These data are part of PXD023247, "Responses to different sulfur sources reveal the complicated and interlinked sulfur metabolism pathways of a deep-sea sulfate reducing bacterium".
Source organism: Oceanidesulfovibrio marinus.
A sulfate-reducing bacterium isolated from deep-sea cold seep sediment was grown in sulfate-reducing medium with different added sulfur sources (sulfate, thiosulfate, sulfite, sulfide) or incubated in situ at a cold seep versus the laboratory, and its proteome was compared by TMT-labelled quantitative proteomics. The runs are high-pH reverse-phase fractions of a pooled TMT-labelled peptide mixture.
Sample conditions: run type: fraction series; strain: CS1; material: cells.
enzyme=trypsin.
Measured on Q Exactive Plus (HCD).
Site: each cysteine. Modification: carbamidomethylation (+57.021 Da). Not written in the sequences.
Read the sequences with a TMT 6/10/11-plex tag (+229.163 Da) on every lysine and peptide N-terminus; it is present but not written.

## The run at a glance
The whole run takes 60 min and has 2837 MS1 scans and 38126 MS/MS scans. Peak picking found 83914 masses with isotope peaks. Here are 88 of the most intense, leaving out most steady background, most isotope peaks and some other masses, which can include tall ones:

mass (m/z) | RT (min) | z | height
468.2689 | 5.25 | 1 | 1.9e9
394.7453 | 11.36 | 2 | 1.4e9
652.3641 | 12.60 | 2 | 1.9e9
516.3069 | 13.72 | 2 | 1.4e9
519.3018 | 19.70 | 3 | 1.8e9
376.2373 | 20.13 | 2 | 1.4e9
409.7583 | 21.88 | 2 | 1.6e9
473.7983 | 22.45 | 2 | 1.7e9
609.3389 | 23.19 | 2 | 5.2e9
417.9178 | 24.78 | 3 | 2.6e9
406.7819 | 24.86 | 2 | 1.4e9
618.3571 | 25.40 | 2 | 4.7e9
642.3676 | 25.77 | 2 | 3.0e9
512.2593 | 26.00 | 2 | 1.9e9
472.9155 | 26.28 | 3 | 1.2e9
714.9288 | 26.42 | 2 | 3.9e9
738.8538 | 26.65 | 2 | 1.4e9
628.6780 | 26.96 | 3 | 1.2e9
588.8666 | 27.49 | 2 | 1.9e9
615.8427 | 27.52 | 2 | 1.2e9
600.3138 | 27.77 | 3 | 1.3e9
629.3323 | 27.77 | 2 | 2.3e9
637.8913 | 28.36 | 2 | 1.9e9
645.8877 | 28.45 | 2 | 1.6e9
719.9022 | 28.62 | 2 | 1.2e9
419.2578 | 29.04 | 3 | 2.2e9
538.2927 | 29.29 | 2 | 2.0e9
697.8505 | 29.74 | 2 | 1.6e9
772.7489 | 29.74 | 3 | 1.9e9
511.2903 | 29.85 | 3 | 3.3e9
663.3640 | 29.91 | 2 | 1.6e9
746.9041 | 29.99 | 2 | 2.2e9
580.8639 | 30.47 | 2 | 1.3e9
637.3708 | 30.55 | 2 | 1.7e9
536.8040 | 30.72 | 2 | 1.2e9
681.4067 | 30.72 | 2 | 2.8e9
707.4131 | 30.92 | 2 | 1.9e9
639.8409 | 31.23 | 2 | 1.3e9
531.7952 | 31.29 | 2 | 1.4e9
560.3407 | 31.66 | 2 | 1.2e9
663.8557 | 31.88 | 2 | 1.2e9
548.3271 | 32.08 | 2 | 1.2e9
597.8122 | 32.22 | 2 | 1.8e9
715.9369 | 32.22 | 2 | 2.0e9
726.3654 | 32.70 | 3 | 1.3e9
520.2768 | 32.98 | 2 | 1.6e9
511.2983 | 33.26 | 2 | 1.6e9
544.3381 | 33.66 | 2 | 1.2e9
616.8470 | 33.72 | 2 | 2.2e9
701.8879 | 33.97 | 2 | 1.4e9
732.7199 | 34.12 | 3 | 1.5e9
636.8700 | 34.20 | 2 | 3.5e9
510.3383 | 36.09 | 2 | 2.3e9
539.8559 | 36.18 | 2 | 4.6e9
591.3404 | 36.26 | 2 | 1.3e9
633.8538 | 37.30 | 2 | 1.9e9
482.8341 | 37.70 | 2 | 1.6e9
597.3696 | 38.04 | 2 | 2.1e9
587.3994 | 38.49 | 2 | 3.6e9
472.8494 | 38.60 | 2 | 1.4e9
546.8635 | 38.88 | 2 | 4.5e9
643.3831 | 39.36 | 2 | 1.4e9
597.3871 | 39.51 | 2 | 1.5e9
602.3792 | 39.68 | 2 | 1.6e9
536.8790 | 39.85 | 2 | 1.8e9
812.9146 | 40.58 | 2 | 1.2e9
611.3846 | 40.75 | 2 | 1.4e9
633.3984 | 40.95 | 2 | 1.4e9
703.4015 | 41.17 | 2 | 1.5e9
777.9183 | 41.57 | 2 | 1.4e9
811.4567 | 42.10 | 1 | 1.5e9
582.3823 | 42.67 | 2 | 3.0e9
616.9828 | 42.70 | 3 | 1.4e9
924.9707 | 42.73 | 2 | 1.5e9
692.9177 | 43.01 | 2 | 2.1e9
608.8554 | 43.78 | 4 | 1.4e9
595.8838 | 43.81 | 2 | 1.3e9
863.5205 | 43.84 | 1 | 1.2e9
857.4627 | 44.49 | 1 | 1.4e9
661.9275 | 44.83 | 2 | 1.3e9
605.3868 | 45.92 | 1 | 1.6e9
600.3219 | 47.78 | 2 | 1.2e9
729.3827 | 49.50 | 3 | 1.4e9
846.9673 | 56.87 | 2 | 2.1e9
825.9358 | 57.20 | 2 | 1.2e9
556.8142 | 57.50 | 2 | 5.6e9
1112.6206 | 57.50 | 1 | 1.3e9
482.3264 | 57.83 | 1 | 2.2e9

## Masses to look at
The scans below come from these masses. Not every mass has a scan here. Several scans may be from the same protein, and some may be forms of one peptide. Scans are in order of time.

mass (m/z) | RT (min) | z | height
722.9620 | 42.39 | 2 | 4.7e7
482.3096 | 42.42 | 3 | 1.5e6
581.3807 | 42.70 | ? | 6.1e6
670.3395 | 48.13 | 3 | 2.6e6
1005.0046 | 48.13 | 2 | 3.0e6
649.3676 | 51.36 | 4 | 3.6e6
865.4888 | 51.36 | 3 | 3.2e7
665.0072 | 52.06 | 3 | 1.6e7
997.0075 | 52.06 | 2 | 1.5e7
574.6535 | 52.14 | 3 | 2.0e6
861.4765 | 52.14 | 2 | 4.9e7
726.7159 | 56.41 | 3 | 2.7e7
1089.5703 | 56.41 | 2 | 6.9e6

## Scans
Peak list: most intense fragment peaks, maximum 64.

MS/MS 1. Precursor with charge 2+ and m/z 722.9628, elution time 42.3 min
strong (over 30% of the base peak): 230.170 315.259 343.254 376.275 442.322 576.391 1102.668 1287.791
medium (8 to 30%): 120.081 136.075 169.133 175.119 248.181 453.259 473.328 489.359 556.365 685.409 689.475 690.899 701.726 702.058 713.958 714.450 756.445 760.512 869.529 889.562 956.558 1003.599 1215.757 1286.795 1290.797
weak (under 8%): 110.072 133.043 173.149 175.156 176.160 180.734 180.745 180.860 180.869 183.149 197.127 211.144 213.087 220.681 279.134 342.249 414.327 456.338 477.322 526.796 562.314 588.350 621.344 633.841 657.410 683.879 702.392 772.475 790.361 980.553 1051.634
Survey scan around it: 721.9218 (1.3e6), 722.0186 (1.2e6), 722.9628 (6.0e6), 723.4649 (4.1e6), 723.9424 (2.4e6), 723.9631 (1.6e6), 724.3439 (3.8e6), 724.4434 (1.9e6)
Hits:
* IVNEAISLK [0.99]
Assignments:
m/z 230.17: cleaved tag
m/z 315.26: a_1
m/z 343.25: b_1
m/z 376.28: y_1
m/z 414.33: a_2
m/z 442.32: b_2
m/z 489.36: y_2
m/z 556.37: b_3
m/z 576.39: y_3
m/z 657.41: a_4
m/z 685.41: b_4
m/z 689.48: y_4
m/z 713.96: prec-H2O 2+
m/z 714.45: prec-NH3 2+
m/z 756.45: b_5
m/z 760.51: y_5
m/z 869.53: b_6
m/z 889.56: y_6
m/z 956.56: b_7
m/z 1003.60: y_7
m/z 1051.63: b_8-H2O
m/z 1102.67: y_8

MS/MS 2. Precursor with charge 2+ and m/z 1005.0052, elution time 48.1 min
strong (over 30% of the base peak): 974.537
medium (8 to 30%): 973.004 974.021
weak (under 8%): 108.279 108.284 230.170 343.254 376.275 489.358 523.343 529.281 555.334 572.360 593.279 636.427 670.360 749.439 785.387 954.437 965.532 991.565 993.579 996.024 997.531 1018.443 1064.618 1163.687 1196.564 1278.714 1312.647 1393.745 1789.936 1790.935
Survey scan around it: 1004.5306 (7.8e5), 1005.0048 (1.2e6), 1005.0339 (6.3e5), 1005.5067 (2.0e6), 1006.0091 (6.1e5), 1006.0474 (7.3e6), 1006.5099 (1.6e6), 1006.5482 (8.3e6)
Hits:
* TM[Oxidation]DYFDIEPEFK [0.90]
Assignments:
m/z 230.17: cleaved tag
m/z 376.28: y_1
m/z 523.34: y_2
m/z 529.28: b_3-CH4SO
m/z 593.28: b_3
m/z 749.44: y_4
m/z 954.44: b_6-CH4SO
m/z 973.00: prec-CH4SO 2+
m/z 974.54: y_6-NH3
m/z 991.57: y_6
m/z 1018.44: b_6
m/z 1196.56: b_8-CH4SO

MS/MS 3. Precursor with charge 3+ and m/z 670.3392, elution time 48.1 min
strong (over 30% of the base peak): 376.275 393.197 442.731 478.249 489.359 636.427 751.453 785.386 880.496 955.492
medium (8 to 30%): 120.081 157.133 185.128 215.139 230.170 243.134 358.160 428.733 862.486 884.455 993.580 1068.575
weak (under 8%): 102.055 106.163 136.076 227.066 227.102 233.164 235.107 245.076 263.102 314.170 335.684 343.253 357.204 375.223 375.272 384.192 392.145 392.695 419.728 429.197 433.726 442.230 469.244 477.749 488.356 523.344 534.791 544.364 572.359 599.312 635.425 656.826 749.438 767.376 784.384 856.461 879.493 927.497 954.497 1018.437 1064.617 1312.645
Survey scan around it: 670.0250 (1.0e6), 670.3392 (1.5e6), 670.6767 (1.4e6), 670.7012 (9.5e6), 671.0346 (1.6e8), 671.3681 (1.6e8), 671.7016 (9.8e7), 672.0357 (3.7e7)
Same neutral mass as scan 2, in a different charge state and at about the same time. The peaks in common include scan 2's b_6, y_1, y_2 and y_4.
Hits:
* TM[Oxidation]DYFDIEPEFK [0.90]
Assignments:
m/z 102.06: imm(E)
m/z 120.08: imm(F)
m/z 136.08: imm(Y)
m/z 230.17: cleaved tag
m/z 375.22: y_4 2+
m/z 376.28: y_1
m/z 478.25: b_2
m/z 523.34: y_2
m/z 749.44: y_4
m/z 1018.44: b_6

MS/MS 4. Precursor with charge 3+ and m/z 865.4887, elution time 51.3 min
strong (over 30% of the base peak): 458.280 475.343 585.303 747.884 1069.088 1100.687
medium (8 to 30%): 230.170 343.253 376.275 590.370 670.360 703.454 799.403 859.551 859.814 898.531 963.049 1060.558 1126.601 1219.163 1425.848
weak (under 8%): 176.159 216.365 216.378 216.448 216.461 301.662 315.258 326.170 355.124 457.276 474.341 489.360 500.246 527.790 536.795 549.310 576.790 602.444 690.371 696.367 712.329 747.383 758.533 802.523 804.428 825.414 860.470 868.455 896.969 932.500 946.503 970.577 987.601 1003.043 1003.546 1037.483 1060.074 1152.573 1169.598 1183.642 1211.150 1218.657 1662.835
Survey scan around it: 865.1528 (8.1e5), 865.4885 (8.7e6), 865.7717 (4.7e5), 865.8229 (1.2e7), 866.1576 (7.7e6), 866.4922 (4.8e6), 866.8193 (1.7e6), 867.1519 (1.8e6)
Hits:
* IDPDEVRDPIDLQGVIDVK [0.99]
Assignments:
m/z 230.17: cleaved tag
m/z 315.26: a_1
m/z 326.17: int DPI
m/z 343.25: b_1
m/z 376.28: y_1
m/z 458.28: b_2
m/z 475.34: y_2
m/z 500.25: int DEVR
m/z 527.79: b_7 2+
m/z 576.79: b_8-NH3 2+
m/z 585.30: b_8 2+
m/z 590.37: y_3
m/z 670.36: b_4
m/z 690.37: b_10 2+
m/z 703.45: y_4
m/z 712.33: int PDEVRD
m/z 747.88: b_11 2+
m/z 799.40: b_5
m/z 802.52: y_5
m/z 804.43: b_12 2+
m/z 859.55: y_6
m/z 859.81: prec-NH3 3+
m/z 868.46: b_13 2+
m/z 896.97: b_14 2+
m/z 898.53: y_14 2+
m/z 946.50: b_15 2+
m/z 963.05: y_15 2+
m/z 970.58: y_7-NH3
m/z 987.60: y_7
m/z 1003.04: b_16 2+
m/z 1003.55: b_16 2+ M+1
m/z 1060.07: y_17-H2O 2+
m/z 1060.56: b_17 2+
m/z 1069.09: y_17 2+
m/z 1100.69: y_8
m/z 1126.60: y_18 2+
m/z 1152.57: b_8-NH3
m/z 1169.60: b_8
m/z 1425.85: y_11

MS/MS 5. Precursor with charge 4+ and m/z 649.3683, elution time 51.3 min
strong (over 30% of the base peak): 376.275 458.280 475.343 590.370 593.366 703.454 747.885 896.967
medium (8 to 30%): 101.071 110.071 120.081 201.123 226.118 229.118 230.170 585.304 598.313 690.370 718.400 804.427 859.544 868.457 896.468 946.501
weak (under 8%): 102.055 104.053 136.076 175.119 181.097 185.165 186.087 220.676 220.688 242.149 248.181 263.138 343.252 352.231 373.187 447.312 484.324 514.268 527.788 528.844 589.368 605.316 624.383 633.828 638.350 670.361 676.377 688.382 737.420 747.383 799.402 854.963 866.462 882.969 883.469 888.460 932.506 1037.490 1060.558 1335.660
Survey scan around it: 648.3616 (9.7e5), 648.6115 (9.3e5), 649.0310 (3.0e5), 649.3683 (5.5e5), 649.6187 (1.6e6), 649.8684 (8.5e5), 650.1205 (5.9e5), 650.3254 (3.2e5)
The same neutral mass as scan 4, in a different charge state and at about the same time. The peaks in common include that scan's b_14 2+, b_15 2+, b_17 2+, y_1, y_2, y_3, y_4 and y_6.
Hits:
* IDPDEVRDPIDLQGVIDVK [0.99]
Assignments:
m/z 101.07: imm(Q)
m/z 102.06: imm(E)
m/z 186.09: int QG
m/z 201.12: int EV-CO
m/z 229.12: int EV
m/z 230.17: cleaved tag
m/z 242.15: int LQ
m/z 343.25: b_1
m/z 352.23: y_4 2+
m/z 376.28: y_1
m/z 458.28: b_2
m/z 475.34: y_2
m/z 527.79: b_7 2+
m/z 585.30: b_8 2+
m/z 590.37: y_3
m/z 633.83: b_9 2+
m/z 670.36: b_4
m/z 690.37: b_10 2+
m/z 703.45: y_4
m/z 747.89: b_11 2+
m/z 799.40: b_5
m/z 804.43: b_12 2+
m/z 859.54: y_6
m/z 868.46: b_13 2+
m/z 888.46: b_14-NH3 2+
m/z 896.97: b_14 2+
m/z 946.50: b_15 2+
m/z 1060.56: b_17 2+

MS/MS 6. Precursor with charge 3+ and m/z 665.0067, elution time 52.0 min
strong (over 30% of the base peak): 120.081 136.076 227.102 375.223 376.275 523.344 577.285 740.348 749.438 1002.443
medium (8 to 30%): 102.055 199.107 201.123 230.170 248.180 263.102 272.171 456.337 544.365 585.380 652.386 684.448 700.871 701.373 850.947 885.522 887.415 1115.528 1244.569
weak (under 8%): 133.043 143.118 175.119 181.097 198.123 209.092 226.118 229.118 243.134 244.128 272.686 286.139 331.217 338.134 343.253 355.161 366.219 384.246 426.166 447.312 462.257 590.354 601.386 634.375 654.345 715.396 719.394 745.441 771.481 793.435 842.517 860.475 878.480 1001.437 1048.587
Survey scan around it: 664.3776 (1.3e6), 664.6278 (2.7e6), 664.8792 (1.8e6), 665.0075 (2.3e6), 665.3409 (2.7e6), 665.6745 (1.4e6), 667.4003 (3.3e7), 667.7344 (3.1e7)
Compared with scan 3, this peptide measures about 16.00 Da lighter. The peaks in common include scan 3's y_1, y_2, y_4 and y_4 2+. Shifted by that mass: that scan's b_2 to 462.26, b_6 to 1002.44.
Hits:
* TMDYFDIEPEFK [0.99]
Assignments:
m/z 102.06: imm(E)
m/z 120.08: imm(F)
m/z 136.08: imm(Y)
m/z 199.11: int EP-CO
m/z 201.12: int DI-CO
m/z 209.09: int EP-H2O
m/z 227.10: int EP
m/z 229.12: int DI
m/z 230.17: cleaved tag
m/z 243.13: int IE
m/z 263.10: int FD
m/z 331.22: b_1
m/z 366.22: y_4-H2O 2+
m/z 375.22: y_4 2+
m/z 376.28: y_1
m/z 426.17: int DYF
m/z 462.26: b_2
m/z 523.34: y_2
m/z 577.29: b_3
m/z 634.38: y_3-H2O
m/z 652.39: y_3
m/z 740.35: b_4
m/z 749.44: y_4
m/z 860.48: y_5-H2O
m/z 878.48: y_5
m/z 887.42: b_5
m/z 1002.44: b_6
m/z 1115.53: b_7
m/z 1244.57: b_8

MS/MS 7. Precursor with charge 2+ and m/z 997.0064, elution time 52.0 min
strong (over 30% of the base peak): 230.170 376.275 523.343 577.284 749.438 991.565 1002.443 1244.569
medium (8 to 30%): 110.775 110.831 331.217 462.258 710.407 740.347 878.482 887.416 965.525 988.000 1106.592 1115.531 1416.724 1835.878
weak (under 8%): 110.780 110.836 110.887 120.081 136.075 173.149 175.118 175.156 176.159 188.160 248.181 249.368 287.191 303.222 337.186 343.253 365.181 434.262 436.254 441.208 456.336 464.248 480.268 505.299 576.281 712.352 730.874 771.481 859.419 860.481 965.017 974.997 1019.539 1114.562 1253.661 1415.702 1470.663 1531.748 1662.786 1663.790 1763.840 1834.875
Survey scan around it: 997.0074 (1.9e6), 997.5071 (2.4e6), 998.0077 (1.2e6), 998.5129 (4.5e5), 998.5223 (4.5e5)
The same neutral mass as scan 6, in a different charge state and at about the same time. The peaks in common include scan 6's b_5, b_6, b_7, b_8, y_1, y_2, y_4 and y_5.
Hits:
* TMDYFDIEPEFK [0.99]
Assignments:
m/z 120.08: imm(F)
m/z 136.08: imm(Y)
m/z 230.17: cleaved tag
m/z 303.22: a_1
m/z 331.22: b_1
m/z 376.28: y_1
m/z 434.26: a_2
m/z 462.26: b_2
m/z 523.34: y_2
m/z 577.28: b_3
m/z 712.35: a_4
m/z 740.35: b_4
m/z 749.44: y_4
m/z 859.42: a_5
m/z 878.48: y_5
m/z 887.42: b_5
m/z 988.00: prec-H2O 2+
m/z 991.57: y_6
m/z 1002.44: b_6
m/z 1106.59: y_7
m/z 1115.53: b_7
m/z 1244.57: b_8
m/z 1253.66: y_8
m/z 1416.72: y_9
m/z 1470.66: b_10
m/z 1531.75: y_10
m/z 1662.79: y_11
m/z 1663.79: y_11 M+1

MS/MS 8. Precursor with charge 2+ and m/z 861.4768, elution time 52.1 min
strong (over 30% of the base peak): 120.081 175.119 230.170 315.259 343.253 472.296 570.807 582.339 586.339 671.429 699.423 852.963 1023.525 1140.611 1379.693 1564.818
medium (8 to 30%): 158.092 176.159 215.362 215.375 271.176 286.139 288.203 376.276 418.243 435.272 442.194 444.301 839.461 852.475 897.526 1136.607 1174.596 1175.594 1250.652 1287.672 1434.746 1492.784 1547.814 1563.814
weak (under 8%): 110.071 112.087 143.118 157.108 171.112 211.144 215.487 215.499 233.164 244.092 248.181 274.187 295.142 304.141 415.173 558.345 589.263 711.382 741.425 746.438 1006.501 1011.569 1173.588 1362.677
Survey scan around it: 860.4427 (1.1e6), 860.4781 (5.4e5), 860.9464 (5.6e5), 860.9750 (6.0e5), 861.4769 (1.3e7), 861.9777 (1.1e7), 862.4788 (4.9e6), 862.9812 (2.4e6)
Hits:
* LENLPTNEFFLR [0.99]
Assignments:
m/z 112.09: imm(R-NH3)
m/z 120.08: imm(F)
m/z 157.11: y_1-H2O
m/z 158.09: y_1-NH3
m/z 175.12: y_1
m/z 211.14: int LP
m/z 230.17: cleaved tag
m/z 244.09: int EN
m/z 271.18: y_2-NH3
m/z 288.20: y_2
m/z 295.14: int FF
m/z 315.26: a_1
m/z 343.25: b_1
m/z 418.24: y_3-NH3
m/z 435.27: y_3
m/z 442.19: int PTNE
m/z 444.30: a_2
m/z 472.30: b_2
m/z 558.35: a_3
m/z 582.34: y_4
m/z 586.34: b_3
m/z 589.26: int PTNEF
m/z 671.43: a_4
m/z 699.42: b_4
m/z 711.38: y_5
m/z 852.48: prec-H2O 2+
m/z 852.96: prec-NH3 2+
m/z 897.53: b_6
m/z 1006.50: y_8-NH3
m/z 1011.57: b_7
m/z 1023.53: y_8
m/z 1136.61: y_9
m/z 1140.61: b_8
m/z 1250.65: y_10
m/z 1287.67: b_9
m/z 1362.68: y_11-NH3
m/z 1379.69: y_11
m/z 1434.75: b_10

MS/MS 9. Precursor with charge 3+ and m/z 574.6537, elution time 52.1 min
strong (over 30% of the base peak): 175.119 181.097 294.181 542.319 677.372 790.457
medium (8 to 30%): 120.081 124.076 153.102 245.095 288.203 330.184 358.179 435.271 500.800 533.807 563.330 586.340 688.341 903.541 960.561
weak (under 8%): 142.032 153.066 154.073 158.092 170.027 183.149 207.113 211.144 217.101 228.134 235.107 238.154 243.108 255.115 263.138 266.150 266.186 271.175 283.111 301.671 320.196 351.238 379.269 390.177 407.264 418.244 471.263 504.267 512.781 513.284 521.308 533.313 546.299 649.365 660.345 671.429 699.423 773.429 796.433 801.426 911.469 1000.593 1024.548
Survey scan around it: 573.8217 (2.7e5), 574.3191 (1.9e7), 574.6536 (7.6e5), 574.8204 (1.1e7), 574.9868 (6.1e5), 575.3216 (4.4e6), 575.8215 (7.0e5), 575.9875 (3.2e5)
Same neutral mass as scan 8, at another charge and at about the same time. The peaks in common include that scan's b_3, b_4, y_1, y_2 and y_3.
Hits:
* LENLPTNEFFLR [0.90]
Assignments:
m/z 120.08: imm(F)
m/z 158.09: y_1-NH3
m/z 175.12: y_1
m/z 271.18: y_2-NH3
m/z 288.20: y_2
m/z 418.24: y_3-NH3
m/z 435.27: y_3
m/z 586.34: b_3
m/z 671.43: a_4
m/z 699.42: b_4

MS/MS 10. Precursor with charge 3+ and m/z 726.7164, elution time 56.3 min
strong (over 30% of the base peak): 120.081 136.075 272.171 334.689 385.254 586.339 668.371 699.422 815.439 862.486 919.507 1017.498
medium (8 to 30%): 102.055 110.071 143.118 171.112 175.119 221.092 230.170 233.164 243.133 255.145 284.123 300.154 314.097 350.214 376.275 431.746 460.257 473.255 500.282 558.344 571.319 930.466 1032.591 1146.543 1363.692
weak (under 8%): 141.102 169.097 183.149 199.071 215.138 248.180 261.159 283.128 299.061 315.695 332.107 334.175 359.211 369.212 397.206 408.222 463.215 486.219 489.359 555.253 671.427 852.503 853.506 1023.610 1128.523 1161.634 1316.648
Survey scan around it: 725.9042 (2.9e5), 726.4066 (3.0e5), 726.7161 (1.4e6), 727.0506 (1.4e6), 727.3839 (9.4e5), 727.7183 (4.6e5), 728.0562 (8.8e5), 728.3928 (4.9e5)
Hits:
* ENLLYGLESDFPADIPR [0.99]
Assignments:
m/z 102.06: imm(E)
m/z 120.08: imm(F)
m/z 136.08: imm(Y)
m/z 141.10: int PA-CO
m/z 143.12: int GL-CO
m/z 169.10: int PA
m/z 171.11: int GL
m/z 175.12: y_1
m/z 215.14: int LE-CO
m/z 221.09: int YG
m/z 230.17: cleaved tag
m/z 243.13: int LE
m/z 255.15: y_2-NH3
m/z 272.17: y_2
m/z 284.12: int PAD
m/z 300.15: int GLE
m/z 314.10: int ESD-H2O
m/z 332.11: int ESD
m/z 334.18: int LYG
m/z 334.69: y_6 2+
m/z 359.21: b_1
m/z 385.25: y_3
m/z 397.21: int PADI
m/z 408.22: y_7 2+
m/z 463.22: int YGLE
m/z 473.26: b_2
m/z 500.28: y_4
m/z 558.34: a_3
m/z 571.32: y_5
m/z 586.34: b_3
m/z 668.37: y_6
m/z 671.43: a_4
m/z 699.42: b_4
m/z 815.44: y_7
m/z 862.49: b_5
m/z 919.51: b_6
m/z 930.47: y_8
m/z 1017.50: y_9
m/z 1032.59: b_7
m/z 1128.52: y_10-H2O
m/z 1146.54: y_10
m/z 1161.63: b_8
m/z 1316.65: y_12
m/z 1363.69: b_10

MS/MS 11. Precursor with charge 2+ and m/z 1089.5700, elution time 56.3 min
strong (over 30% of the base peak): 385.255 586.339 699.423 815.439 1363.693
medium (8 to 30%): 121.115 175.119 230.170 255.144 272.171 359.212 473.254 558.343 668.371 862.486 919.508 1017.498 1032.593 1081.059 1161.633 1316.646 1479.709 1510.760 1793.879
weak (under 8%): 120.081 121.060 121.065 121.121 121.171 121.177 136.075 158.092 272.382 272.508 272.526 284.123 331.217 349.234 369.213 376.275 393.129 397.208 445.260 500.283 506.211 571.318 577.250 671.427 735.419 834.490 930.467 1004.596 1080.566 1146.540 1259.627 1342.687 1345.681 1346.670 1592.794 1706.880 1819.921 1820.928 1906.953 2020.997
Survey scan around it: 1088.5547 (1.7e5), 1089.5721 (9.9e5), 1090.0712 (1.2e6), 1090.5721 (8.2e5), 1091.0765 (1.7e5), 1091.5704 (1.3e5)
The same neutral mass as scan 10, at another charge and at about the same time. Recurring here: scan 10's y_4, y_5, y_6, y_7, y_8, y_9, y_10 and y_12.
Hits:
* ENLLYGLESDFPADIPR [0.99]
Assignments:
m/z 120.08: imm(F)
m/z 136.08: imm(Y)
m/z 158.09: y_1-NH3
m/z 175.12: y_1
m/z 230.17: cleaved tag
m/z 255.14: y_2-NH3
m/z 272.17: y_2
m/z 284.12: int PAD
m/z 331.22: a_1
m/z 359.21: b_1
m/z 385.26: y_3
m/z 397.21: int PADI
m/z 445.26: a_2
m/z 473.25: b_2
m/z 500.28: y_4
m/z 558.34: a_3
m/z 571.32: y_5
m/z 586.34: b_3
m/z 668.37: y_6
m/z 671.43: a_4
m/z 699.42: b_4
m/z 815.44: y_7
m/z 834.49: a_5
m/z 862.49: b_5
m/z 919.51: b_6
m/z 930.47: y_8
m/z 1004.60: a_7
m/z 1017.50: y_9
m/z 1032.59: b_7
m/z 1080.57: prec-H2O 2+
m/z 1081.06: prec-NH3 2+
m/z 1146.54: y_10
m/z 1161.63: b_8
m/z 1259.63: y_11
m/z 1316.65: y_12
m/z 1345.68: b_10-H2O
m/z 1346.67: b_10-NH3
m/z 1363.69: b_10
m/z 1479.71: y_13
m/z 1510.76: b_11
m/z 1592.79: y_14
m/z 1793.88: b_14
m/z 1819.92: y_16
m/z 1820.93: y_16 M+1
m/z 1906.95: b_15

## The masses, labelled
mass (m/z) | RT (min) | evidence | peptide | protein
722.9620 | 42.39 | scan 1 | IVNEAISLK | ABC transporter ATP-binding protein (A0A6P1ZK92)
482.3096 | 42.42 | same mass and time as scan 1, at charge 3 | IVNEAISLK | ABC transporter ATP-binding protein (A0A6P1ZK92)
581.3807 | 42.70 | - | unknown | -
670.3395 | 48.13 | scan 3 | TM[Oxidation]DYFDIEPEFK | ABC transporter ATP-binding protein (A0A6P1ZK92)
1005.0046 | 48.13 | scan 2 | TM[Oxidation]DYFDIEPEFK | ABC transporter ATP-binding protein (A0A6P1ZK92)
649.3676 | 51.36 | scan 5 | IDPDEVRDPIDLQGVIDVK | ABC transporter ATP-binding protein (A0A6P1ZK92)
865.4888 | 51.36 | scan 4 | IDPDEVRDPIDLQGVIDVK | ABC transporter ATP-binding protein (A0A6P1ZK92)
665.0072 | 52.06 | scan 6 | TMDYFDIEPEFK | ABC transporter ATP-binding protein (A0A6P1ZK92)
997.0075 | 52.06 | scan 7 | TMDYFDIEPEFK | ABC transporter ATP-binding protein (A0A6P1ZK92)
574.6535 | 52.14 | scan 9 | LENLPTNEFFLR | ABC transporter ATP-binding protein (A0A6P1ZK92)
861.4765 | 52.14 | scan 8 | LENLPTNEFFLR | ABC transporter ATP-binding protein (A0A6P1ZK92)
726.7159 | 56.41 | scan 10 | ENLLYGLESDFPADIPR | ABC transporter ATP-binding protein (A0A6P1ZK92)
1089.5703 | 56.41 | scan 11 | ENLLYGLESDFPADIPR | ABC transporter ATP-binding protein (A0A6P1ZK92)

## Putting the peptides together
- Scans 1, 2, 3, 4, 5, 6, 7, 8, 9, 10 and 11: 5 peptides of ABC transporter ATP-binding protein (DQK91_04925, A0A6P1ZK92). These scans cover residues 43-51, 310-340, 429-445 and 545-556 of its 841 residues.